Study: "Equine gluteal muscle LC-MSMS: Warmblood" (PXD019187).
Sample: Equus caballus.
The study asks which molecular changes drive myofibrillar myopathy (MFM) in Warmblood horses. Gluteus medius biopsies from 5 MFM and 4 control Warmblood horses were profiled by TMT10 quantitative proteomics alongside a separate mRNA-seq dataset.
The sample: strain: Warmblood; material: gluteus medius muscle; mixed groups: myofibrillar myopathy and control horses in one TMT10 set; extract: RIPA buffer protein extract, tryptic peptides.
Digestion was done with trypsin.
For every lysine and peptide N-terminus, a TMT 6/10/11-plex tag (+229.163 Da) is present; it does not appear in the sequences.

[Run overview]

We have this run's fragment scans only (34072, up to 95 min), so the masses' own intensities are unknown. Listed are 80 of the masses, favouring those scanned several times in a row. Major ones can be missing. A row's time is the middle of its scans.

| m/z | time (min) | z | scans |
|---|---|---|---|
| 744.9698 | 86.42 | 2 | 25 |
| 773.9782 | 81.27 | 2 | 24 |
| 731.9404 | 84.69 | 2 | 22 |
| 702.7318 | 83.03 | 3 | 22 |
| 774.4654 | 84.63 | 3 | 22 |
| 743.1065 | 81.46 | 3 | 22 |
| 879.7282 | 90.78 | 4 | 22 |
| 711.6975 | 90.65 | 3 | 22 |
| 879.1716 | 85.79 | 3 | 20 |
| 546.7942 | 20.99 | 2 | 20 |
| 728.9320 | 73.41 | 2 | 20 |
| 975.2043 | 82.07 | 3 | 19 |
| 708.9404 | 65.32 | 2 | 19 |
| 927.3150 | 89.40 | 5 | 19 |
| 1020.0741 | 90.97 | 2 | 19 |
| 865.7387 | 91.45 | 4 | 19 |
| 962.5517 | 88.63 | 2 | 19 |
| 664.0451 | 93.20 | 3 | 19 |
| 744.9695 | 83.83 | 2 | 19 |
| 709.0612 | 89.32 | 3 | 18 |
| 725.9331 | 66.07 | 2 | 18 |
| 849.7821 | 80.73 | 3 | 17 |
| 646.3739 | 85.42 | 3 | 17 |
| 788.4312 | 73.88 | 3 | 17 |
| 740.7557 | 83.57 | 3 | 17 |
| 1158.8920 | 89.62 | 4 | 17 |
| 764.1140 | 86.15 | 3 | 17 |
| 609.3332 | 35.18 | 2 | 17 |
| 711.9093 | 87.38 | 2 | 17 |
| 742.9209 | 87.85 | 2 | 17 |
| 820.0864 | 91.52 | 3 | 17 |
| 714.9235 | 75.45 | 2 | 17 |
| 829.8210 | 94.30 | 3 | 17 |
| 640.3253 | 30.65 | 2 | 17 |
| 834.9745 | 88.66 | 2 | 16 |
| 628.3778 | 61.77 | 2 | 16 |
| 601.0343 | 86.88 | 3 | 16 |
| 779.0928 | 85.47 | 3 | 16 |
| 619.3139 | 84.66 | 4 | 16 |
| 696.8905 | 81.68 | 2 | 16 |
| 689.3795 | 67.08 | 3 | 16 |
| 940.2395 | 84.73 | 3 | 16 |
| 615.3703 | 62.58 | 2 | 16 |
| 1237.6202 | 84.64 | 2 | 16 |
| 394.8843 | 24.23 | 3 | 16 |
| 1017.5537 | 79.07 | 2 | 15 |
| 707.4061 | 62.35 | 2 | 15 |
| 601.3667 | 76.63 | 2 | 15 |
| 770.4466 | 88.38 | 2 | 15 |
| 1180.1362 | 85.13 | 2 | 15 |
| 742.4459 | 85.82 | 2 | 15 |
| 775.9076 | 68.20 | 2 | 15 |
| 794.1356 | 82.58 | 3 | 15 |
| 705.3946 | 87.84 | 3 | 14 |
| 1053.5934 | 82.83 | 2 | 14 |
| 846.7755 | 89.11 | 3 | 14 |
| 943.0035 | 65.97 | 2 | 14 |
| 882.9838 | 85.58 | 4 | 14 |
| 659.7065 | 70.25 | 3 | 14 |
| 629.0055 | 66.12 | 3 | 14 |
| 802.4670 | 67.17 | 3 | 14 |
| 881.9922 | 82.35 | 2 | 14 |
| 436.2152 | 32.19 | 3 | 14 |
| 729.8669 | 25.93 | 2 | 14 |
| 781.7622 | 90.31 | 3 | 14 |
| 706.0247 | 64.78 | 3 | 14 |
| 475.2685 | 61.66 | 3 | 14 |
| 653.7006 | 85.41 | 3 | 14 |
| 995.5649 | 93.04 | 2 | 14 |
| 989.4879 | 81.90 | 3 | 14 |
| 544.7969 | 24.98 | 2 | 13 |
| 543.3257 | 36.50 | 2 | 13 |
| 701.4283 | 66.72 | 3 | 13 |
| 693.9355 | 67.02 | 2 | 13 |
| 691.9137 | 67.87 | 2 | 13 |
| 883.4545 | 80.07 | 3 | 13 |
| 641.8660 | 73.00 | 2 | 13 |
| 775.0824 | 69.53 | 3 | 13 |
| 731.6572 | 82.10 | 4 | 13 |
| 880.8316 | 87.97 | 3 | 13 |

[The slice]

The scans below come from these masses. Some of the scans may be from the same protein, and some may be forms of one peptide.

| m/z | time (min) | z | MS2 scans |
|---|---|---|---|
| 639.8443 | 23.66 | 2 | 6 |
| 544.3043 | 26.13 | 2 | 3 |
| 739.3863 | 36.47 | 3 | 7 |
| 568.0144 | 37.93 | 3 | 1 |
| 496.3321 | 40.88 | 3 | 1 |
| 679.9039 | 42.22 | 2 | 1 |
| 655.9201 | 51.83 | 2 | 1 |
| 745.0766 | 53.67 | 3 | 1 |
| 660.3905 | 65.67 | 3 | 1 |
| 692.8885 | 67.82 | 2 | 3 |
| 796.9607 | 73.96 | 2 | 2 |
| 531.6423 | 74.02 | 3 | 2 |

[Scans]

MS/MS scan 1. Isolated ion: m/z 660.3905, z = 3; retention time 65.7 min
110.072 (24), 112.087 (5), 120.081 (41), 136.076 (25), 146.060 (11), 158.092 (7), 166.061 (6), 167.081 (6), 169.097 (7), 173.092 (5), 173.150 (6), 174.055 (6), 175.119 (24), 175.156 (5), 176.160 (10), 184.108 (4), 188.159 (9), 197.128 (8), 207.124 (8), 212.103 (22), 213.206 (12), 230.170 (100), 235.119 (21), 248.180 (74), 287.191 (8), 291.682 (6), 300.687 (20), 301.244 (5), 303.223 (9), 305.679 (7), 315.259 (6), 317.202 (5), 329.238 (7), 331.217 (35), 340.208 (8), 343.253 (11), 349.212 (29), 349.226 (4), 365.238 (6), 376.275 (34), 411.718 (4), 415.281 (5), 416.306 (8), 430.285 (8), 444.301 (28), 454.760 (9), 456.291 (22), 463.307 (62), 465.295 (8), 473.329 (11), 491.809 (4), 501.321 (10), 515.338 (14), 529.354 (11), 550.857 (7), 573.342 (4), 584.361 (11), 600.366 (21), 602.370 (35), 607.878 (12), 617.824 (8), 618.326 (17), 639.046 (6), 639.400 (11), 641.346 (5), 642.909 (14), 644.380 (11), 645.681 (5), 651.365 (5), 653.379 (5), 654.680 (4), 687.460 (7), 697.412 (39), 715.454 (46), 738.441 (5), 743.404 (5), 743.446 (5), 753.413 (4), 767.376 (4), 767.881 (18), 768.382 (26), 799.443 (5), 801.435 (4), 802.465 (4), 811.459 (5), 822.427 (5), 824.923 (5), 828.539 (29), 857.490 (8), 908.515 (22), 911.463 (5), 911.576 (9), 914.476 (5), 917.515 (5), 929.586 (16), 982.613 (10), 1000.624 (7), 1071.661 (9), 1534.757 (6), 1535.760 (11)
What each peak is: 230.170 whole tag | 463.307 y2 | 715.454 b5 | 697.412 y4 | 602.370 b4 | 331.217 b1 | 376.275 y1 | 349.212 y4^2 | 828.539 b6 | 444.301 b2 | 110.072 H immonium | 908.515 y6 | 212.103 int. PN | 600.366 y3 | 235.119 int. PH | 300.687 y3^2 | 929.586 b7 | 515.338 b3 | 584.361 b4-H2O | 982.613 b8-H2O | 1071.661 b9 | 911.576 b7-H2O | 454.760 y6^2 | 303.223 a1 | 416.306 a2 | 207.124 int. PH-CO | 340.208 y4-H2O^2 | 1000.624 b8 | 687.460 a5 | 169.097 int. AP | 291.682 y3-H2O^2 | 173.092 int. TA | 811.459 y5 | 184.108 int. PN-CO
Top candidate: TIASLLTAAPNPHSK, probability 99%
From: Synaptopodin 2-like protein (SYNPO2L, F7DZH1)

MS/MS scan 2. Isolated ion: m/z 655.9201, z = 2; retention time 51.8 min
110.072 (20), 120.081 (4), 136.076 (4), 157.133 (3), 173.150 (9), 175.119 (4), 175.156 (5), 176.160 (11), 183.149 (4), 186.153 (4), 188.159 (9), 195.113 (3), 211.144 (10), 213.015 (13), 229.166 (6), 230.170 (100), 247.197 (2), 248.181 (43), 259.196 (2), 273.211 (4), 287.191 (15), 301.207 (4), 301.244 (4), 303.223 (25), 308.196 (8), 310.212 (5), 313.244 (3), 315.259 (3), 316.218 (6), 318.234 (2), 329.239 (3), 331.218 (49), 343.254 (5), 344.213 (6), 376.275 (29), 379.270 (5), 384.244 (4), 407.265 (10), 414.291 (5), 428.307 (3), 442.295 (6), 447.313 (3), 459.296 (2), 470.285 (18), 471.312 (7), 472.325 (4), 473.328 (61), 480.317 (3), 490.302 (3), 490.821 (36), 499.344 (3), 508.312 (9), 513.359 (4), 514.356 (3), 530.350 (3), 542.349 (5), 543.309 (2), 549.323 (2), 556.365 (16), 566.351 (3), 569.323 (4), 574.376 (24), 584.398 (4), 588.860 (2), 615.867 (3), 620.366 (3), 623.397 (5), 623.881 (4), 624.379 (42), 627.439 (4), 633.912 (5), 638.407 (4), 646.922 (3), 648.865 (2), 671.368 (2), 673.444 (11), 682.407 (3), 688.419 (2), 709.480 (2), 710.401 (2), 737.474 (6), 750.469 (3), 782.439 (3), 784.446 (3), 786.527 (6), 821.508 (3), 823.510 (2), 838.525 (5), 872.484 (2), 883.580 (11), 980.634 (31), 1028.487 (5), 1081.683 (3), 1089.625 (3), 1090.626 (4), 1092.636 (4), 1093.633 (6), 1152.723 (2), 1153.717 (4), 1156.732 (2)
What each peak is: 230.170 whole tag | 473.328 y2 | 331.218 b1 | 490.821 y7^2 | 980.634 y7 | 376.275 y1 | 303.223 a1 | 574.376 y3 | 556.365 y3-H2O | 673.444 y4 | 883.580 y6 | 407.265 int. PPLV | 508.312 int. PPLVT | 308.196 int. PPL | 737.474 b5 | 442.295 y6^2 | 786.527 y5 | 838.525 b6 | 310.212 int. PLV | 638.407 b4 | 646.922 prec-H2O^2 | 709.480 a5
Top candidate: TPPLVTPK, probability 99%
From: Synaptopodin 2-like protein (SYNPO2L, F7DZH1)

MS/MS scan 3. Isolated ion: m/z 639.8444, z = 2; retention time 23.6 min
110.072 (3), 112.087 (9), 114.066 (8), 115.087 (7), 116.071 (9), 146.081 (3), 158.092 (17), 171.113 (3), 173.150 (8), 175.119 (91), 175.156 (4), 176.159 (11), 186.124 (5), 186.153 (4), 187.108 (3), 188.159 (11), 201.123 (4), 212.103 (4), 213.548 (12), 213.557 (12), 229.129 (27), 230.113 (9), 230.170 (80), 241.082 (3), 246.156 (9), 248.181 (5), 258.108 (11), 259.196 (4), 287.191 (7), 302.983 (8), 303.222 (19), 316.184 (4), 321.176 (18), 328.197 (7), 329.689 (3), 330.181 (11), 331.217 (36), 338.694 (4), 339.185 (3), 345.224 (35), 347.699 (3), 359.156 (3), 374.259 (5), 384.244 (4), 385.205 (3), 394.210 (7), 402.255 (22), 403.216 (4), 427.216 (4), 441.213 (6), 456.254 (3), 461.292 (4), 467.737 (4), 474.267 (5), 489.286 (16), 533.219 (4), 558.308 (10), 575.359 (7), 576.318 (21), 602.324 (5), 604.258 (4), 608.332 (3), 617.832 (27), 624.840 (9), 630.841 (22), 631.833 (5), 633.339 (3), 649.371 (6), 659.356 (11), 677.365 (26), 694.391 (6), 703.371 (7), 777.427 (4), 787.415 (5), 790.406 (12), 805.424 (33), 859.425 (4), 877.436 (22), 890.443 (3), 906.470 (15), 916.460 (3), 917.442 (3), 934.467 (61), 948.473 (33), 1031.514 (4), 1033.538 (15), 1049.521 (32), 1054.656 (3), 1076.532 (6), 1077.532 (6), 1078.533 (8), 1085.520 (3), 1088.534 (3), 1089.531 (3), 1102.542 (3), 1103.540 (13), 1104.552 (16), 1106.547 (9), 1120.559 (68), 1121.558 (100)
What each peak is: 175.119 y1 | 230.170 whole tag | 934.467 b7 | 331.217 b1 | 345.224 y3 | 805.424 b6 | 948.473 y9 | 229.129 y2-NH3 | 677.365 b5 | 877.436 y8 | 630.841 prec-H2O^2 | 402.255 b2 | 576.318 b4 | 303.222 a1 | 158.092 y1-NH3 | 489.286 b3 | 1033.538 b8 | 906.470 a7 | 790.406 y7 | 258.108 int. QE | 659.356 b5-H2O | 558.308 b4-H2O | 112.087 R-NH3 immonium | 246.156 y2 | 230.113 int. TQ | 328.197 y3-NH3 | 703.371 y6 | 649.371 a5 | 474.267 y4 | 374.259 a2 | 602.324 y5 | 787.415 b6-H2O | 212.103 int. TQ-H2O | 461.292 a3 | 777.427 a6 | 384.244 b2-H2O | 859.425 y8-H2O | 917.442 b7-NH3 | 456.254 y4-H2O | 916.460 b7-H2O | 171.113 int. VA | 359.156 int. TQE
Top candidate: TASSTQEVAR, probability 99%
From: Synaptopodin 2-like protein (SYNPO2L, F7DZH1)

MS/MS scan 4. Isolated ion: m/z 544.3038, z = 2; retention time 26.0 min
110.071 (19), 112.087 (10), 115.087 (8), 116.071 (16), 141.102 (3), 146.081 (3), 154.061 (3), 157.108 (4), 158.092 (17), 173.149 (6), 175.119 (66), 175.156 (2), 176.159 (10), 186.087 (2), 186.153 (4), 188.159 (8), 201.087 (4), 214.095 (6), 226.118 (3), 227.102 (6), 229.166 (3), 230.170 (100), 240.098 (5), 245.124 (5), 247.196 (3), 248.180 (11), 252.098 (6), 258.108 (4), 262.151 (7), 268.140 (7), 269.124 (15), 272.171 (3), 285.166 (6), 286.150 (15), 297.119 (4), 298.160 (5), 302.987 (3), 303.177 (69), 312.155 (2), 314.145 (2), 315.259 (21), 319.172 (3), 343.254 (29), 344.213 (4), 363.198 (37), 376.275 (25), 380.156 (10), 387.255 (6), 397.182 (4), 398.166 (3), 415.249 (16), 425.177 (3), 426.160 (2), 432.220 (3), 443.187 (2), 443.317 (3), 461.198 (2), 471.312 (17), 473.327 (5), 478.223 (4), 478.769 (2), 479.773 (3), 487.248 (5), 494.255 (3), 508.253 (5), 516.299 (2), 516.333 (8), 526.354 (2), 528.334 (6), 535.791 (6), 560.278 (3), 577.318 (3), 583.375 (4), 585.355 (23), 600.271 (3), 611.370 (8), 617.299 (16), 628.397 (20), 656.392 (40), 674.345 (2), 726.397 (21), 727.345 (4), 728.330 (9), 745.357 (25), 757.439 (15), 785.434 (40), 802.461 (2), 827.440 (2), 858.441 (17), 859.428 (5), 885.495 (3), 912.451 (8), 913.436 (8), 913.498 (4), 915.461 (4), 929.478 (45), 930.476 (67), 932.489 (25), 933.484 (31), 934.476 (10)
What each peak is: 230.170 whole tag | 303.177 y2 | 175.119 y1 | 785.434 b6 | 656.392 b5 | 343.254 b1 | 745.357 y7 | 585.355 b4 | 315.259 a1 | 628.397 a5 | 471.312 b2 | 158.092 y1-NH3 | 617.299 y6 | 286.150 y2-NH3 | 757.439 a6 | 112.087 R-NH3 immonium | 728.330 y7-NH3 | 528.334 b3 | 535.791 prec-NH3^2 | 285.166 y2-H2O | 240.098 int. GAE-H2O | 913.498 b7 | 157.108 y1-H2O | 258.108 int. GAE | 727.345 y7-H2O | 560.278 y5 | 600.271 y6-NH3 | 885.495 a7 | 432.220 y3 | 443.317 a2 | 186.087 int. GGA | 314.145 int. QGGA
Top candidate: LQGGAEQR, probability 99%
From: Synaptopodin 2-like protein (SYNPO2L, F7DZH1)
Likely co-fragmented peptide: GGAPVDTSR (2+, m/z 544.80): 262.151 y2 | 344.213 b2 | 363.198 y3 | 415.249 b3 | 478.223 y4 | 611.370 b5 | 674.345 y6 | 726.397 b6 | 827.440 b7

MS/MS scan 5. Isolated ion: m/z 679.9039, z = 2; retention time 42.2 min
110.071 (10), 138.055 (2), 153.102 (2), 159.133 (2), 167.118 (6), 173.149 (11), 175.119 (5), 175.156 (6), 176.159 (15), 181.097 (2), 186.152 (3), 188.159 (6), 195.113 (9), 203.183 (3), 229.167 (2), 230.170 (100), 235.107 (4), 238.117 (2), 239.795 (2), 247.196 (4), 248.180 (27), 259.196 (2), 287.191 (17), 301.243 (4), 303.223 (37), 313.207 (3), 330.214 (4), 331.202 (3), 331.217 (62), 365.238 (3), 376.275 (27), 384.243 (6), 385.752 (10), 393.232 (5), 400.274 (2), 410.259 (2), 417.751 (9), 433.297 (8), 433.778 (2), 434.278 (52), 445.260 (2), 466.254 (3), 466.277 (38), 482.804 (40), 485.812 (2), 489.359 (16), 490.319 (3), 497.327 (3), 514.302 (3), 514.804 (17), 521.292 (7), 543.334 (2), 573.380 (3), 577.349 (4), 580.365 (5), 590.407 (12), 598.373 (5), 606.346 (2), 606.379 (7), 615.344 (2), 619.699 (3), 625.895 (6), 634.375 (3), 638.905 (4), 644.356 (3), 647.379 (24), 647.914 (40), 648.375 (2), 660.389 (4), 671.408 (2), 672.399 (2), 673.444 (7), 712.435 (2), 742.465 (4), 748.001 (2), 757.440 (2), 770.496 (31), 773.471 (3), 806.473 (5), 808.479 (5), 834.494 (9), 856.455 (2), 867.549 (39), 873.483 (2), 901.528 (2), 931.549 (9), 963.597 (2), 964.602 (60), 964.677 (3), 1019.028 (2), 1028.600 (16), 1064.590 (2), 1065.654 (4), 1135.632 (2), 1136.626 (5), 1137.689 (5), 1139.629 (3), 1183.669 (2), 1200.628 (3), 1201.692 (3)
What each peak is: 230.170 whole tag | 331.217 b1 | 964.602 y7-CH4SO | 434.278 y6-CH4SO^2 | 647.914 prec-CH4SO^2 | 482.804 y7-CH4SO^2 | 867.549 y6-CH4SO | 466.277 y6^2 | 303.223 a1 | 770.496 y5-CH4SO | 376.275 y1 | 514.804 y7^2 | 1028.600 y7 | 489.359 y2 | 590.407 y3 | 385.752 y5-CH4SO^2 | 417.751 y5^2 | 931.549 y6 | 834.494 y5 | 673.444 y4-CH4SO | 573.380 y3-NH3 | 497.327 a3 | 410.259 b2-H2O | 400.274 a2
Top candidate: TPPPM[Oxidation]TLK, probability 99%
From: Synaptopodin 2-like protein (SYNPO2L, F7DZH1)

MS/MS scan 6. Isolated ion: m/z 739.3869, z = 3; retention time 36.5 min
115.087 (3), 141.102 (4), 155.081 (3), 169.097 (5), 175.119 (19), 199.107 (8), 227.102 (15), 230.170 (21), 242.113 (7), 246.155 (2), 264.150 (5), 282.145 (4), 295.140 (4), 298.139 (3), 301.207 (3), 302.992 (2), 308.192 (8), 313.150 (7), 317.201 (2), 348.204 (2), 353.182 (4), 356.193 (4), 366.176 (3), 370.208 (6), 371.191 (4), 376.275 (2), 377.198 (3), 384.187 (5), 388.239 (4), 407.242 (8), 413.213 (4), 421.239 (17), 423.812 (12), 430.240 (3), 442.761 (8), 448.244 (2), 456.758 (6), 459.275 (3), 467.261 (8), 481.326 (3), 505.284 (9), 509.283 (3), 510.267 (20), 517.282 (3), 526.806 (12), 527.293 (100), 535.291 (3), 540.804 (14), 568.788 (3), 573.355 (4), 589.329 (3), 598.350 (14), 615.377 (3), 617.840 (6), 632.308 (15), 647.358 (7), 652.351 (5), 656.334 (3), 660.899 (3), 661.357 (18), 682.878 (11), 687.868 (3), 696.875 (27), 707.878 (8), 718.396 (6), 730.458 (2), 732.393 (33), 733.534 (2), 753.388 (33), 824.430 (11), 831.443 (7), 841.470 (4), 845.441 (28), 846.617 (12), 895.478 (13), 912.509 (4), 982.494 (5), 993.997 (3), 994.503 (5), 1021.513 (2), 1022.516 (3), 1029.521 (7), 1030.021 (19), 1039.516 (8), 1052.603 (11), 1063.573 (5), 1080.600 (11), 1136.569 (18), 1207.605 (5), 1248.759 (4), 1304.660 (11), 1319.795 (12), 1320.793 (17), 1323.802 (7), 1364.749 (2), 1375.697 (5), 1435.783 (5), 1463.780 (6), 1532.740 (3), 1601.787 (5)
What each peak is: 527.293 y5 | 753.388 y7 | 732.393 b14^2 | 845.441 b16^2 | 696.875 b13^2 | 230.170 whole tag | 510.267 y5-NH3 | 175.119 y1 | 1136.569 y12 | 661.357 b12^2 | 421.239 b6^2 | 227.102 int. PE | 540.804 b9^2 | 598.350 b4-NH3 | 1080.600 b9 | 824.430 y8 | 1052.603 a9 | 1304.660 y14 | 505.284 b8^2 | 1039.516 y11 | 308.192 b4^2 | 199.107 int. PE-CO | 313.150 int. APGS | 242.113 int. PGS | 456.758 b7^2 | 1463.780 b14 | 617.840 b11^2 | 384.187 int. PGSAA | 264.150 y5^2 | 1435.783 a14 | 982.494 y10 | 1063.573 b9-NH3 | 1375.697 y15 | 652.351 b12-H2O^2 | 1207.605 y13 | 1601.787 y17 | 169.097 int. AP | 388.239 b2 | 282.145 int. PPS | 413.213 y4-NH3 | 141.102 int. AP-CO | 841.470 b6 | 353.182 int. PPSA | 912.509 b7 | 298.139 int. PEA | 430.240 y4 | 615.377 b4 | 687.868 b13-H2O^2 | 459.275 b3 | 155.081 int. PG | 568.788 y12^2 | 377.198 y7^2 | 509.283 y5-H2O | 656.334 y6 | 589.329 b10^2 | 317.201 b1 | 348.204 b5-NH3^2 | 246.155 y2
Top candidate: SAARPEAPAPGSAAPEPPSAR, probability 99%
From: Synaptopodin 2-like protein (SYNPO2L, F7DZH1)

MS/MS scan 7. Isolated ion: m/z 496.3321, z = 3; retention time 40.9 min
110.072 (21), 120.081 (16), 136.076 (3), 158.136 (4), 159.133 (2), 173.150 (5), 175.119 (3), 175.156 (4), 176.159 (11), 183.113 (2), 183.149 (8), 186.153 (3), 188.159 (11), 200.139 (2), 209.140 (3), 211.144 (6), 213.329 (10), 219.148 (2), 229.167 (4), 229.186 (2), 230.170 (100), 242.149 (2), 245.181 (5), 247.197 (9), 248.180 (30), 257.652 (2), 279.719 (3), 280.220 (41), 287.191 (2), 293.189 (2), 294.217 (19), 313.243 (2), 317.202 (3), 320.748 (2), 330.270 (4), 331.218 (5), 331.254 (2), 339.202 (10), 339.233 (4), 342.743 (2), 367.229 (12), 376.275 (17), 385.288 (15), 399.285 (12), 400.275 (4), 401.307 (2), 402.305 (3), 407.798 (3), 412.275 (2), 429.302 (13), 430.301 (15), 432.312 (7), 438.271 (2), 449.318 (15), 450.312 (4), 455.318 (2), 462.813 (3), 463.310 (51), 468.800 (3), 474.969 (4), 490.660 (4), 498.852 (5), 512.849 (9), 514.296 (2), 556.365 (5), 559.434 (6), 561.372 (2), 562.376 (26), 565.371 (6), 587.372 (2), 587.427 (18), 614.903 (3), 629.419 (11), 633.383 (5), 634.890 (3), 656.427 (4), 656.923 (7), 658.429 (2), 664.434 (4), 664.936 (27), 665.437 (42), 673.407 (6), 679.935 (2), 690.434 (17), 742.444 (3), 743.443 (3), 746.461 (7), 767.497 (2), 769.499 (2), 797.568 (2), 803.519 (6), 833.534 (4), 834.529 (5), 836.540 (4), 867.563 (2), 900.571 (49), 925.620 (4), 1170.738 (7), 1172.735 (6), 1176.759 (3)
What each peak is: 230.170 whole tag | 463.310 y2 | 900.571 y6 | 562.376 y3 | 294.217 b1^2 | 587.427 b1 | 376.275 y1 | 690.434 y4 | 399.285 b3^2 | 339.202 int. PLQ | 512.849 b5^2 | 559.434 a1 | 803.519 y5 | 673.407 y4-NH3 | 556.365 b6^2 | 925.620 b4 | 490.660 prec-NH3^3 | 342.743 b2^2 | 438.271 int. PLQV | 797.568 b3
Top candidate: KPLQVSK, probability 99%
From: Synaptopodin 2-like protein (SYNPO2L, F7DZH1)

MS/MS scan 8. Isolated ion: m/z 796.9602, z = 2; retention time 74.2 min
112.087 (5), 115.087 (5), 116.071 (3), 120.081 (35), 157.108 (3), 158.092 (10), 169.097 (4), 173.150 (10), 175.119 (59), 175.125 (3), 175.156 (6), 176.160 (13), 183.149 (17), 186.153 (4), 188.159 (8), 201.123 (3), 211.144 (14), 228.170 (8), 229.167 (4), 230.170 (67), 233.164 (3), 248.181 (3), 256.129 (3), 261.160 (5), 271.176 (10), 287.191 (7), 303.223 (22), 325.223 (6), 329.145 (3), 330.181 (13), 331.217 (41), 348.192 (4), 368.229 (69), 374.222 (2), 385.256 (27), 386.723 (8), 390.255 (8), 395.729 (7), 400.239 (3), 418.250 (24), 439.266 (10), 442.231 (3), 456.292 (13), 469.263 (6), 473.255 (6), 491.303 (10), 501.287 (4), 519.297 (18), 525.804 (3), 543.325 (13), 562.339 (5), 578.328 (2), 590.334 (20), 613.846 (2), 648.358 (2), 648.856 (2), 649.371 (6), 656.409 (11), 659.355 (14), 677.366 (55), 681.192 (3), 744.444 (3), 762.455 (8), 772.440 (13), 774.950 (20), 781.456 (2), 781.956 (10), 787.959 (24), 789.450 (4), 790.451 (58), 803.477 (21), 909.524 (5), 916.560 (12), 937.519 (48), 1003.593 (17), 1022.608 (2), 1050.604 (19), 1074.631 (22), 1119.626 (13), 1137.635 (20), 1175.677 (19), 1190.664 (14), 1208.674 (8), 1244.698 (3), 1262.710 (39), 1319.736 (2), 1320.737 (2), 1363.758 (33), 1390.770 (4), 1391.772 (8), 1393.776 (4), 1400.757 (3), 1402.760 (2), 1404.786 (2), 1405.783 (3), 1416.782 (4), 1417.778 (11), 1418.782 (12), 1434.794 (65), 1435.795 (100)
What each peak is: 368.229 y3-NH3 | 230.170 whole tag | 175.119 y1 | 790.451 b6 | 677.366 b5 | 937.519 b7 | 331.217 b1 | 1262.710 y12 | 120.081 F immonium | 385.256 y3 | 418.250 b2 | 787.959 prec-H2O^2 | 303.223 a1 | 1074.631 y10 | 803.477 y7 | 590.334 b4 | 1137.635 b9 | 1050.604 b8 | 1175.677 y11 | 519.297 b3 | 1003.593 y9 | 183.149 int. PL-CO | 211.144 int. PL | 659.355 b5-H2O | 1190.664 b10-H2O | 543.325 y5 | 1119.626 b9-H2O | 330.181 int. SIF-H2O | 772.440 b6-H2O | 456.292 y4 | 916.560 y8 | 656.409 y6 | 439.266 y4-NH3 | 271.176 y2-NH3 | 158.092 y1-NH3 | 491.303 a3 | 390.255 a2 | 762.455 a6 | 1208.674 b10 | 649.371 a5 | 112.087 R-NH3 immonium | 562.339 a4 | 261.160 int. IF | 909.524 a7 | 169.097 int. AP | 501.287 b3-H2O | 348.192 int. SIF | 400.239 b2-H2O | 1244.698 y12-H2O | 157.108 y1-H2O | 256.129 int. SAP | 233.164 int. IF-CO | 201.123 int. SI | 1022.608 a8
Top candidate: TSTASIFLSAPLR, probability 99%
From: Synaptopodin 2-like protein (SYNPO2L, F7DZH1)

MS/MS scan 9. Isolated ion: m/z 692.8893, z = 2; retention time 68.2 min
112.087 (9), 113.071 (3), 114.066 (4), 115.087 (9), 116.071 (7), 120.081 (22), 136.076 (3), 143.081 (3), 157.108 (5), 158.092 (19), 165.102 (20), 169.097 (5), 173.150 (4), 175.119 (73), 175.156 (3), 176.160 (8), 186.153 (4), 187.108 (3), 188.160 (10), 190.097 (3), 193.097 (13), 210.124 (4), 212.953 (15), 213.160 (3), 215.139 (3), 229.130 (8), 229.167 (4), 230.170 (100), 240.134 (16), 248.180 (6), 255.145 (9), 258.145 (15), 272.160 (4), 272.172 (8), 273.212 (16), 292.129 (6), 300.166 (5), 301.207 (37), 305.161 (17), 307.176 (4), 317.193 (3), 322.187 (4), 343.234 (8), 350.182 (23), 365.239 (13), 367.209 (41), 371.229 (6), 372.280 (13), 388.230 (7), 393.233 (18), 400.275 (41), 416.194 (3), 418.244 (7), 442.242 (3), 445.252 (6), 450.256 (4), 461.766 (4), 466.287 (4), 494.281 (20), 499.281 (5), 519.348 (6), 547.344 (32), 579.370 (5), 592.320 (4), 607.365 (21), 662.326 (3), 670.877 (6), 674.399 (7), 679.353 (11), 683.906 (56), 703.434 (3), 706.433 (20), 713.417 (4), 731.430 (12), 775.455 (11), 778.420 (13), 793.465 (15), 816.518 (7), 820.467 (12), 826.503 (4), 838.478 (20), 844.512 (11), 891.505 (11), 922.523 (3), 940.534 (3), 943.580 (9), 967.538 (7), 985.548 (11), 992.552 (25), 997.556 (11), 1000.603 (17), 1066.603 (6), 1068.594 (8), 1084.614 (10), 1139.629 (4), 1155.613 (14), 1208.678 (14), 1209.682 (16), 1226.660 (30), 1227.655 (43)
What each peak is: 230.170 whole tag | 175.119 y1 | 992.552 y10 | 120.081 F immonium | 607.365 b3 | 494.281 b2 | 706.433 b4 | 158.092 y1-NH3 | 393.233 b1 | 793.465 b5 | 365.239 a1 | 778.420 y8 | 997.556 b7 | 775.455 b5-H2O | 891.505 y9 | 679.353 y7 | 112.087 R-NH3 immonium | 229.130 y2-NH3 | 1068.594 b8 | 388.230 y4 | 445.252 y5 | 292.129 int. SFG | 300.166 y3-NH3 | 579.370 a3 | 157.108 y1-H2O | 1139.629 b9 | 592.320 y6 | 466.287 a2 | 317.193 y3 | 922.523 b6-H2O | 662.326 y7-NH3 | 136.076 Y immonium | 940.534 b6
Top candidate: YTLVSFGAAAR, probability 99%
From: Synaptopodin 2-like protein (SYNPO2L, F7DZH1)

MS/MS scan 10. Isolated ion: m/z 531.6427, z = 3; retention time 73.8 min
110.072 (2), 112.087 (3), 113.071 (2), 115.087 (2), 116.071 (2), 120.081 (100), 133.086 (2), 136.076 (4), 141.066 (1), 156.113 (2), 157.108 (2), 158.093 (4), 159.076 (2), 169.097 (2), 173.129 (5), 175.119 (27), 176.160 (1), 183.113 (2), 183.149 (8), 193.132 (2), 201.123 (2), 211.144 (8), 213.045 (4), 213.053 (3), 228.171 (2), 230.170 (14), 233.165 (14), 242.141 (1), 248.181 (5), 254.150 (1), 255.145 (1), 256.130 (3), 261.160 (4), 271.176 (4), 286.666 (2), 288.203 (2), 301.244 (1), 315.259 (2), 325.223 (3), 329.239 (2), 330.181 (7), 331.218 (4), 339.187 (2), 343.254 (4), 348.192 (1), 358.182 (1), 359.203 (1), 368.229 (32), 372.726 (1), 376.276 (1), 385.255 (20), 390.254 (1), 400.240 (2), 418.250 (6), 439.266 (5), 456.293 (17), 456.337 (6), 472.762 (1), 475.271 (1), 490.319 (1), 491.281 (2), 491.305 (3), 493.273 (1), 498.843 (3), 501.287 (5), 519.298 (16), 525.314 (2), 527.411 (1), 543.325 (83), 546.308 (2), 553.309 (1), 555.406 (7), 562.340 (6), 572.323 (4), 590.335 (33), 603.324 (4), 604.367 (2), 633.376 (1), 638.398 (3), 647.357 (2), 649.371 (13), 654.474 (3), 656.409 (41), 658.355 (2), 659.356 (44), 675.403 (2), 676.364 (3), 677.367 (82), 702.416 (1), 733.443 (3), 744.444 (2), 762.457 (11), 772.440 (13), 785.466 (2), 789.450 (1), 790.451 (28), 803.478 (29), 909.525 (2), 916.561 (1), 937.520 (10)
Same neutral mass as scan 8, at another charge and at about the same time. Recurring here: that scan's b7, y1, y3, y4, y5, y6, y7 and y8.
What each peak is: 120.081 F immonium | 543.325 y5 | 677.367 b5 | 659.356 b5-H2O | 656.409 y6 | 590.335 b4 | 368.229 y3-NH3 | 803.478 y7 | 790.451 b6 | 175.119 y1 | 385.255 y3 | 456.293 y4 | 519.298 b3 | 230.170 whole tag | 233.165 int. IF-CO | 772.440 b6-H2O | 649.371 a5 | 762.457 a6 | 937.520 b7 | 183.149 int. PL-CO | 211.144 int. PL | 330.181 int. SIF-H2O | 418.250 b2 | 562.340 a4 | 501.287 b3-H2O | 439.266 y4-NH3 | 173.129 int. SI-CO | 331.218 b1 | 261.160 int. IF | 572.323 b4-H2O | 271.176 y2-NH3 | 158.093 y1-NH3 | 256.130 int. SAP | 112.087 R-NH3 immonium | 491.305 a3 | 638.398 y6-H2O | 201.123 int. SI | 183.113 int. SI-H2O | 909.525 a7 | 159.076 int. AS | 525.314 y5-H2O | 169.097 int. AP | 400.240 b2-H2O | 193.132 y3^2 | 288.203 y2 | 785.466 y7-H2O | 157.108 y1-H2O | 141.066 int. AS-H2O | 390.254 a2 | 348.192 int. SIF | 916.561 y8
Top candidate: TSTASIFLSAPLR, probability 99%
From: Synaptopodin 2-like protein (SYNPO2L, F7DZH1)

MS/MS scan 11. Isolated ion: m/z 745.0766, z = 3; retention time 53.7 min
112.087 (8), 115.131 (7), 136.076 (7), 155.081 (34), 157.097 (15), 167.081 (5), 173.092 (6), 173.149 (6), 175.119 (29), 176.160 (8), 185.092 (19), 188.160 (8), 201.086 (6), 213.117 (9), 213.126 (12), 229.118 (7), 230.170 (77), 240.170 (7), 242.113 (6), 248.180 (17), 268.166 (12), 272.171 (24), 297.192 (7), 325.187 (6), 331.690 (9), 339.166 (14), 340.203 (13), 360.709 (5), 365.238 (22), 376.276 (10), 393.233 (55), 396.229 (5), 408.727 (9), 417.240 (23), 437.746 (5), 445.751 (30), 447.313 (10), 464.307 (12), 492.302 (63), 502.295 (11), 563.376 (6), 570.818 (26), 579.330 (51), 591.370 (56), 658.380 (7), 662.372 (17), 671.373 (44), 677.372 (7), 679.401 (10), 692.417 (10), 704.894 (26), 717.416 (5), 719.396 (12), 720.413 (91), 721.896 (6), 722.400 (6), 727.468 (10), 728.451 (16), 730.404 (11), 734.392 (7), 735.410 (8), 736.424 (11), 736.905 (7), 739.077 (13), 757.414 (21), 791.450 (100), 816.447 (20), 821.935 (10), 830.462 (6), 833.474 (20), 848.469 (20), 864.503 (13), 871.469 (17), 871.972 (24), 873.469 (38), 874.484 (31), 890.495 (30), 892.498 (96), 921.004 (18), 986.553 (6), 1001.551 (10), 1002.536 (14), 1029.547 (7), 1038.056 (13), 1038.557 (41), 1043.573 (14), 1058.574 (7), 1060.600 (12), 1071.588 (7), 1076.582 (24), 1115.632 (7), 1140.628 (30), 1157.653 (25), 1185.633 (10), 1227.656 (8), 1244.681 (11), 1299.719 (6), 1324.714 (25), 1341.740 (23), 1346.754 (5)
What each peak is: 791.450 b5 | 892.498 b6 | 720.413 b4 | 230.170 whole tag | 492.302 b2 | 591.370 b3 | 393.233 b1 | 579.330 y12^2 | 671.373 y14^2 | 873.469 y9-NH3 | 155.081 int. PG | 874.484 b6-H2O | 445.751 y9^2 | 1140.628 y12-NH3 | 890.495 y9 | 175.119 y1 | 570.818 y12-NH3^2 | 1157.653 y12 | 1324.714 y14-NH3 | 272.171 y2 | 1076.582 b8 | 871.972 y18^2 iso1 | 417.240 y8^2 | 1341.740 y14 | 365.238 a1 | 757.414 y16^2 | 816.447 y8-NH3 | 833.474 y8 | 185.092 int. PS | 921.004 y19^2 | 871.469 y18^2 | 662.372 y6-NH3 | 157.097 int. PS-CO | 1043.573 y11-NH3 | 339.166 int. PSPG | 340.203 y6^2 | 739.077 prec-H2O^3 | 864.503 a6 | 1060.600 y11 | 719.396 y7-NH3 | 268.166 int. PGL | 464.307 a2 | 736.424 y7 | 1244.681 y13 | 502.295 y10^2 | 821.935 y17^2 | 679.401 y6 | 692.417 a4 | 408.727 y8-NH3^2 | 331.690 y6-NH3^2 | 112.087 R-NH3 immonium | 1227.656 y13-NH3 | 136.076 Y immonium | 1058.574 b8-H2O | 229.118 int. VE | 722.400 y15^2 iso1 | 986.553 y10-NH3 | 173.092 int. AT | 721.896 y15^2 | 242.113 int. SPG | 325.187 int. PGLG | 563.376 a3 | 201.086 int. EA | 167.081 int. PS-H2O
Top candidate: YVVEATPSPGLGPGPGPRPR, probability 99%
From: Synaptopodin 2-like protein (SYNPO2L, F7DZH1)

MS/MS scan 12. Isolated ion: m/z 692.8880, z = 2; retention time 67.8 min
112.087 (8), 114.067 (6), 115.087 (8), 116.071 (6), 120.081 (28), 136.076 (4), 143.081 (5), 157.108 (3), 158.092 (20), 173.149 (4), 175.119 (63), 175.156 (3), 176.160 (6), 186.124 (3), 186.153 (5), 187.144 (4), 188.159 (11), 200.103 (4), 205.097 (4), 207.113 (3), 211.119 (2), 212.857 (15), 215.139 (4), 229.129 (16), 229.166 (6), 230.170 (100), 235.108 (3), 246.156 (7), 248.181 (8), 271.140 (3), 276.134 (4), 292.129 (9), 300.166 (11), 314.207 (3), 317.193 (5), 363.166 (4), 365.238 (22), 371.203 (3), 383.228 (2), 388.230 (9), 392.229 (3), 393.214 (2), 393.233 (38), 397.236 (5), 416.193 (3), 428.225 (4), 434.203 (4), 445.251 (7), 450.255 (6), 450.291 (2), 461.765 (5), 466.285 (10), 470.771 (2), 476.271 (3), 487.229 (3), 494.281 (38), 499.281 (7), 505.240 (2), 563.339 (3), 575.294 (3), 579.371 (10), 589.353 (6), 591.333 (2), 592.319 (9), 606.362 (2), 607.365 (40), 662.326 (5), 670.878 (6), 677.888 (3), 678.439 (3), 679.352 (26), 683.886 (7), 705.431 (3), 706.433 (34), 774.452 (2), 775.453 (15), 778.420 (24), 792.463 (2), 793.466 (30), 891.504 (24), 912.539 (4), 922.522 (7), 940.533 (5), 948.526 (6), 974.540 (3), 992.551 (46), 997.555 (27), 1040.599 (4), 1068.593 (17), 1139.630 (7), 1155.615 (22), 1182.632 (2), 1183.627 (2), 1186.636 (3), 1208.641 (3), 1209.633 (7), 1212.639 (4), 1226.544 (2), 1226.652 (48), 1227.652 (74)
Same precursor as scan 9 and at about the same time. Recurring here: that scan's y3, y4, y5, y6, y7, y8, y9 and y10.
What each peak is: 230.170 whole tag | 175.119 y1 | 992.551 y10 | 607.365 b3 | 393.233 b1 | 494.281 b2 | 706.433 b4 | 793.466 b5 | 120.081 F immonium | 997.555 b7 | 679.352 y7 | 778.420 y8 | 891.504 y9 | 365.238 a1 | 158.092 y1-NH3 | 1068.593 b8 | 229.129 y2-NH3 | 775.453 b5-H2O | 300.166 y3-NH3 | 579.371 a3 | 466.285 a2 | 292.129 int. SFG | 592.319 y6 | 388.230 y4 | 112.087 R-NH3 immonium | 115.087 int. AA-CO | 445.251 y5 | 246.156 y2 | 1139.630 b9 | 683.886 prec-H2O^2 | 922.522 b6-H2O | 589.353 b3-H2O | 143.081 int. AA | 317.193 y3 | 662.326 y7-NH3 | 940.533 b6 | 363.166 int. SFGA | 215.139 int. TL | 136.076 Y immonium | 205.097 int. FG | 276.134 int. FGA | 200.103 int. GAA | 912.539 a6 | 187.144 int. TL-CO | 1040.599 a8 | 428.225 y5-NH3 | 235.108 int. SF | 207.113 int. SF-CO | 314.207 int. TLV | 371.203 y4-NH3 | 974.540 y10-H2O | 271.140 int. GAAA | 476.271 b2-H2O | 678.439 a4 | 157.108 y1-H2O | 575.294 y6-NH3
Top candidate: YTLVSFGAAAR, probability 99%
From: Synaptopodin 2-like protein (SYNPO2L, F7DZH1)

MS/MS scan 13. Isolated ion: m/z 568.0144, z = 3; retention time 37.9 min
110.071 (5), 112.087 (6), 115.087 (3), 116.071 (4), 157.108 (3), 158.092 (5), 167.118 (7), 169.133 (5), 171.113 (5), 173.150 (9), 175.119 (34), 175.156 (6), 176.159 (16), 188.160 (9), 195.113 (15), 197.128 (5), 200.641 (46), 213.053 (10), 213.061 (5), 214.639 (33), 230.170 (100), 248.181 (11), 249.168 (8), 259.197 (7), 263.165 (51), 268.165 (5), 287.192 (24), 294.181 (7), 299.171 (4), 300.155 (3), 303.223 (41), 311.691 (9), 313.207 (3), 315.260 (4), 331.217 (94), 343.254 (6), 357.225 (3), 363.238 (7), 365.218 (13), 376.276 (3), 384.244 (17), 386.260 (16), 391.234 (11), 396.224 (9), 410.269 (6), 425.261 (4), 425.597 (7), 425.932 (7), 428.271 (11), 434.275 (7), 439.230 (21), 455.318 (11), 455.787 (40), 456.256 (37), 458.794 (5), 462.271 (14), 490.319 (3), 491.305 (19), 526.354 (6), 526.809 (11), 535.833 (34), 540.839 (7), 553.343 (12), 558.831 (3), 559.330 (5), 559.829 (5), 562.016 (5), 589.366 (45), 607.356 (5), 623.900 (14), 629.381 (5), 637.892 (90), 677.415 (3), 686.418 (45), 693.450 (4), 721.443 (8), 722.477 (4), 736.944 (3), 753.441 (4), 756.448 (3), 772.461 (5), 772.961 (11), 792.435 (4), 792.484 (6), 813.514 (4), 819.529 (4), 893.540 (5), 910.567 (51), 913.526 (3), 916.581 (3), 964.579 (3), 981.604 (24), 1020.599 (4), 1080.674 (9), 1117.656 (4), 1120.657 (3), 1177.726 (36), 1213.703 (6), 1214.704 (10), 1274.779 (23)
What each peak is: 230.170 whole tag | 331.217 b1 | 637.892 y10^2 | 910.567 y6 | 589.366 y9^2 | 686.418 y11^2 | 303.223 a1 | 455.787 y6^2 | 456.256 y4 | 1177.726 y9 | 175.119 y1 | 981.604 y7 | 1274.779 y10 | 439.230 y4-NH3 | 491.305 y7^2 | 195.113 int. PP | 462.271 int. PPPVA | 623.900 b8^2 | 365.218 int. PPVA | 391.234 int. PPPV | 428.271 b2 | 455.318 int. PK | 1080.674 y8 | 721.443 b5 | 294.181 int. PPV | 425.932 y10^3 iso1 | 167.118 int. PP-CO | 425.597 y10^3 | 540.839 y8^2 | 792.484 b6 | 112.087 R-NH3 immonium | 526.354 int. APK | 893.540 y6-NH3 | 268.165 int. PVA | 169.133 int. PV-CO | 562.016 prec-H2O^3 | 629.381 y10-NH3^2 | 197.128 int. PV | 171.113 int. VA | 158.092 y1-NH3 | 813.514 y5 | 819.529 int. PPVAPK | 722.477 int. PVAPK | 693.450 a5 | 964.579 y7-NH3 | 157.108 y1-H2O | 677.415 y11-H2O^2
Top candidate: TPPPVAPKPPSR, probability 99%
From: Synaptopodin 2-like protein (SYNPO2L, F7DZH1)

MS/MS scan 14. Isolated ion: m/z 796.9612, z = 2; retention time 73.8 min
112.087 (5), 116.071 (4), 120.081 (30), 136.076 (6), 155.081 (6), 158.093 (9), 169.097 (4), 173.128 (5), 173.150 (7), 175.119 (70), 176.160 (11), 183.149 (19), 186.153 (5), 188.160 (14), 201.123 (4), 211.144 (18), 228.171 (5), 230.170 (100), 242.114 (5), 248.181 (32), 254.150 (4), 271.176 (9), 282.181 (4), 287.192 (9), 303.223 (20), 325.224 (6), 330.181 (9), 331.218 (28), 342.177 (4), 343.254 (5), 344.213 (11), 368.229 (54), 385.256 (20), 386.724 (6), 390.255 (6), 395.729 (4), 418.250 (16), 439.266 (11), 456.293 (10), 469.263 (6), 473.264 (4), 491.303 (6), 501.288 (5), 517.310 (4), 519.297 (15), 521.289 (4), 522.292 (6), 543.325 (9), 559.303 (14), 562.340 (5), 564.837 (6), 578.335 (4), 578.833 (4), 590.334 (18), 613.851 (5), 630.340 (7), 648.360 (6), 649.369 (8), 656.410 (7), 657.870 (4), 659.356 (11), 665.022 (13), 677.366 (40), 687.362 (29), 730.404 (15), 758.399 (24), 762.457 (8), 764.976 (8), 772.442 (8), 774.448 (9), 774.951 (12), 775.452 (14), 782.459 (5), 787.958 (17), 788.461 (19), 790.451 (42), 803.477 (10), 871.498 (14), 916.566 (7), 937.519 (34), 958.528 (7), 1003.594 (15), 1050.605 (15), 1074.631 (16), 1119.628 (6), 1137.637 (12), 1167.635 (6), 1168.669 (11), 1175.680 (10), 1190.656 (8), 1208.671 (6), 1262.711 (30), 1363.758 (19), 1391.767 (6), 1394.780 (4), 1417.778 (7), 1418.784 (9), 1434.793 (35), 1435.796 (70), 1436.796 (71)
The same neutral mass as scan 10, in a different charge state and at about the same time. The peaks in common include that scan's b7, y1, y3, y4, y5, y6, y7 and y8.
What each peak is: 230.170 whole tag | 175.119 y1 | 368.229 y3-NH3 | 790.451 b6 | 677.366 b5 | 937.519 b7 | 1262.711 y12 | 120.081 F immonium | 331.218 b1 | 385.256 y3 | 303.223 a1 | 183.149 int. PL-CO | 788.461 prec-H2O^2 iso1 | 211.144 int. PL | 590.334 b4 | 787.958 prec-H2O^2 | 1074.631 y10 | 418.250 b2 | 519.297 b3 | 1050.605 b8 | 1003.594 y9 | 1137.637 b9 | 659.356 b5-H2O | 439.266 y4-NH3 | 803.477 y7 | 1175.680 y11 | 456.293 y4 | 543.325 y5 | 158.093 y1-NH3 | 271.176 y2-NH3 | 772.442 b6-H2O | 762.457 a6 | 649.369 a5 | 1190.656 b10-H2O | 656.410 y6 | 916.566 y8 | 1119.628 b9-H2O | 1208.671 b10 | 390.255 a2 | 491.303 a3 | 112.087 R-NH3 immonium | 173.128 int. SI-CO | 562.340 a4 | 501.288 b3-H2O | 169.097 int. AP | 201.123 int. SI | 282.181 int. APL
Top candidate: TSTASIFLSAPLR, probability 99%
From: Synaptopodin 2-like protein (SYNPO2L, F7DZH1)

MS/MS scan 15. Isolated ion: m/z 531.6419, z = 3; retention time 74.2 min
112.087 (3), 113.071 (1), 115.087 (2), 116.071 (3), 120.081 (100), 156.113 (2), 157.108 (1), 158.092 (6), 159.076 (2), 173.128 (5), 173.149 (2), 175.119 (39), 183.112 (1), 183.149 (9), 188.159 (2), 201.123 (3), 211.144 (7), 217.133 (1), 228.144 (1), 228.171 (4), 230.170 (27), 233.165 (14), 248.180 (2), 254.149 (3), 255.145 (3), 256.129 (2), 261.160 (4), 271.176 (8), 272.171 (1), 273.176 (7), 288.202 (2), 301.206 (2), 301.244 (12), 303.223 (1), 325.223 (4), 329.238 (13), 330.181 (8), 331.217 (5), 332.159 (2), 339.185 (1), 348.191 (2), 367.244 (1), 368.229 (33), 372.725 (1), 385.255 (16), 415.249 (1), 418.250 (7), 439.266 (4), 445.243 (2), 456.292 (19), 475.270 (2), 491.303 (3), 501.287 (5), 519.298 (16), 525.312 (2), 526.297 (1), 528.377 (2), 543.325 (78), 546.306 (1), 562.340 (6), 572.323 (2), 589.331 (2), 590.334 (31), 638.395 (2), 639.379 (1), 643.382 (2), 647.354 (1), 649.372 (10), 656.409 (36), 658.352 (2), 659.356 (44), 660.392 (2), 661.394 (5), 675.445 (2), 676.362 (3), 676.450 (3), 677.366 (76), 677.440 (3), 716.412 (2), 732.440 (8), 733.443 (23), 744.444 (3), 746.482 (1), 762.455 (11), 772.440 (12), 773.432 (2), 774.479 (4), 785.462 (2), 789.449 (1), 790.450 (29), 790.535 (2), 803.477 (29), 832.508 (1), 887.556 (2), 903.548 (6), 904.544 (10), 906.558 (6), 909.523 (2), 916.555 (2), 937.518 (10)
The same neutral mass as scan 8, at another charge and at about the same time. Recurring here: scan 8's b7, y1, y3, y4, y5, y6, y7 and y8.
What each peak is: 120.081 F immonium | 543.325 y5 | 677.366 b5 | 659.356 b5-H2O | 175.119 y1 | 656.409 y6 | 368.229 y3-NH3 | 590.334 b4 | 803.477 y7 | 790.450 b6 | 230.170 whole tag | 456.292 y4 | 385.255 y3 | 519.298 b3 | 233.165 int. IF-CO | 772.440 b6-H2O | 762.455 a6 | 649.372 a5 | 937.518 b7 | 183.149 int. PL-CO | 271.176 y2-NH3 | 330.181 int. SIF-H2O | 211.144 int. PL | 418.250 b2 | 562.340 a4 | 158.092 y1-NH3 | 331.217 b1 | 501.287 b3-H2O | 173.128 int. SI-CO | 261.160 int. IF | 439.266 y4-NH3 | 491.303 a3 | 112.087 R-NH3 immonium | 201.123 int. SI | 909.523 a7 | 288.202 y2 | 785.462 y7-H2O | 572.323 b4-H2O | 638.395 y6-H2O | 256.129 int. SAP | 525.312 y5-H2O | 916.555 y8 | 348.191 int. SIF | 159.076 int. AS | 303.223 a1 | 157.108 y1-H2O | 526.297 y5-NH3 | 183.112 int. SI-H2O | 639.379 y6-NH3 | 367.244 y3-H2O
Top candidate: TSTASIFLSAPLR, probability 99%
From: Synaptopodin 2-like protein (SYNPO2L, F7DZH1)

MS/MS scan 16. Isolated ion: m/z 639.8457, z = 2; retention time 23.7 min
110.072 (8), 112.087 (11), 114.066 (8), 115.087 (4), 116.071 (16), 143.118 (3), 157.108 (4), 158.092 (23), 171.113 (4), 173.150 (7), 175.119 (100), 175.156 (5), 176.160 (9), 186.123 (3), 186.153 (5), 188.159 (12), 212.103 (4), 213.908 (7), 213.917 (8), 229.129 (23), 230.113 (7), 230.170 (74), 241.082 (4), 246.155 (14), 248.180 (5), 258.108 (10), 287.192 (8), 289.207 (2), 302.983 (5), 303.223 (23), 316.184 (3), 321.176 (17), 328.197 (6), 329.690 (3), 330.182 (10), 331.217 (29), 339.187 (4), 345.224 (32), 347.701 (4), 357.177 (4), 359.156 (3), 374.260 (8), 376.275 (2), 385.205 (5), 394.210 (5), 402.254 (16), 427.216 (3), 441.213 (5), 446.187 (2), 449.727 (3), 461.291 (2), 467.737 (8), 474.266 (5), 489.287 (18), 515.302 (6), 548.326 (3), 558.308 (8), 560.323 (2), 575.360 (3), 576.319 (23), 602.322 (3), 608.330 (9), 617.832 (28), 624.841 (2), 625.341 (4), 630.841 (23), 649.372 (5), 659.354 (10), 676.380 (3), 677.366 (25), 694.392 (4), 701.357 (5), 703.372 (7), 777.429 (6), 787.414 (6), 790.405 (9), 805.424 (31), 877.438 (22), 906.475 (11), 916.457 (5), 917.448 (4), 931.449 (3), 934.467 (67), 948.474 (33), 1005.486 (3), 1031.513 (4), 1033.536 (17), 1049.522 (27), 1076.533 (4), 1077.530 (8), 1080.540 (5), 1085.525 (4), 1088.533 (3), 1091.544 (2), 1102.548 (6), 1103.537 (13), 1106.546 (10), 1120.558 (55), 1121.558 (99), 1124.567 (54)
The same precursor as scan 3 and at about the same time. Shared peaks include that scan's y2, y3, y4, y5, y6, y7, y8 and y9.
What each peak is: 175.119 y1 | 230.170 whole tag | 934.467 b7 | 948.474 y9 | 345.224 y3 | 805.424 b6 | 331.217 b1 | 677.366 b5 | 576.319 b4 | 630.841 prec-H2O^2 | 229.129 y2-NH3 | 303.223 a1 | 158.092 y1-NH3 | 877.438 y8 | 489.287 b3 | 1033.536 b8 | 402.254 b2 | 246.155 y2 | 112.087 R-NH3 immonium | 906.475 a7 | 659.354 b5-H2O | 258.108 int. QE | 790.405 y7 | 558.308 b4-H2O | 374.260 a2 | 230.113 int. TQ | 703.372 y6 | 777.429 a6 | 328.197 y3-NH3 | 787.414 b6-H2O | 474.266 y4 | 916.457 b7-H2O | 649.372 a5 | 157.108 y1-H2O | 357.177 int. QEV | 212.103 int. TQ-H2O | 917.448 b7-NH3 | 171.113 int. VA | 143.118 int. VA-CO | 602.322 y5 | 548.326 a4 | 359.156 int. TQE | 931.449 y9-NH3 | 446.187 int. STQE | 461.291 a3
Top candidate: TASSTQEVAR, probability 99%
From: Synaptopodin 2-like protein (SYNPO2L, F7DZH1)

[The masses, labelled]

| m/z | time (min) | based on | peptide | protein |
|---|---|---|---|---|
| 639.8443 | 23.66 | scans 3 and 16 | TASSTQEVAR | SYNPO2L |
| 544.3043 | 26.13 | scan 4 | LQGGAEQR | SYNPO2L |
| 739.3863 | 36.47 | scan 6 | SAARPEAPAPGSAAPEPPSAR | SYNPO2L |
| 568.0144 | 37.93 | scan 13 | TPPPVAPKPPSR | SYNPO2L |
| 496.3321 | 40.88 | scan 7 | KPLQVSK | SYNPO2L |
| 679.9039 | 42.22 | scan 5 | TPPPM[Oxidation]TLK | SYNPO2L |
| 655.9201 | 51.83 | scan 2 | TPPLVTPK | SYNPO2L |
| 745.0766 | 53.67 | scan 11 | YVVEATPSPGLGPGPGPRPR | SYNPO2L |
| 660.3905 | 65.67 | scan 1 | TIASLLTAAPNPHSK | SYNPO2L |
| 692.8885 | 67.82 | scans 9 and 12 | YTLVSFGAAAR | SYNPO2L |
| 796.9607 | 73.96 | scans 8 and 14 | TSTASIFLSAPLR | SYNPO2L |
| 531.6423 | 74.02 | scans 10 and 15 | TSTASIFLSAPLR | SYNPO2L |

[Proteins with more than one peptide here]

- Scans 1, 2, 3, 4, 5, 6, 7, 8, 9, 10, 11, 12, 13, 14, 15 and 16: 11 peptides of Synaptopodin 2-like protein (SYNPO2L, F7DZH1). These scans cover residues 21-35, 325-339, 354-364, 446-455, 626-659, 746-753, 762-781 and 821-840 of its 1031 residues.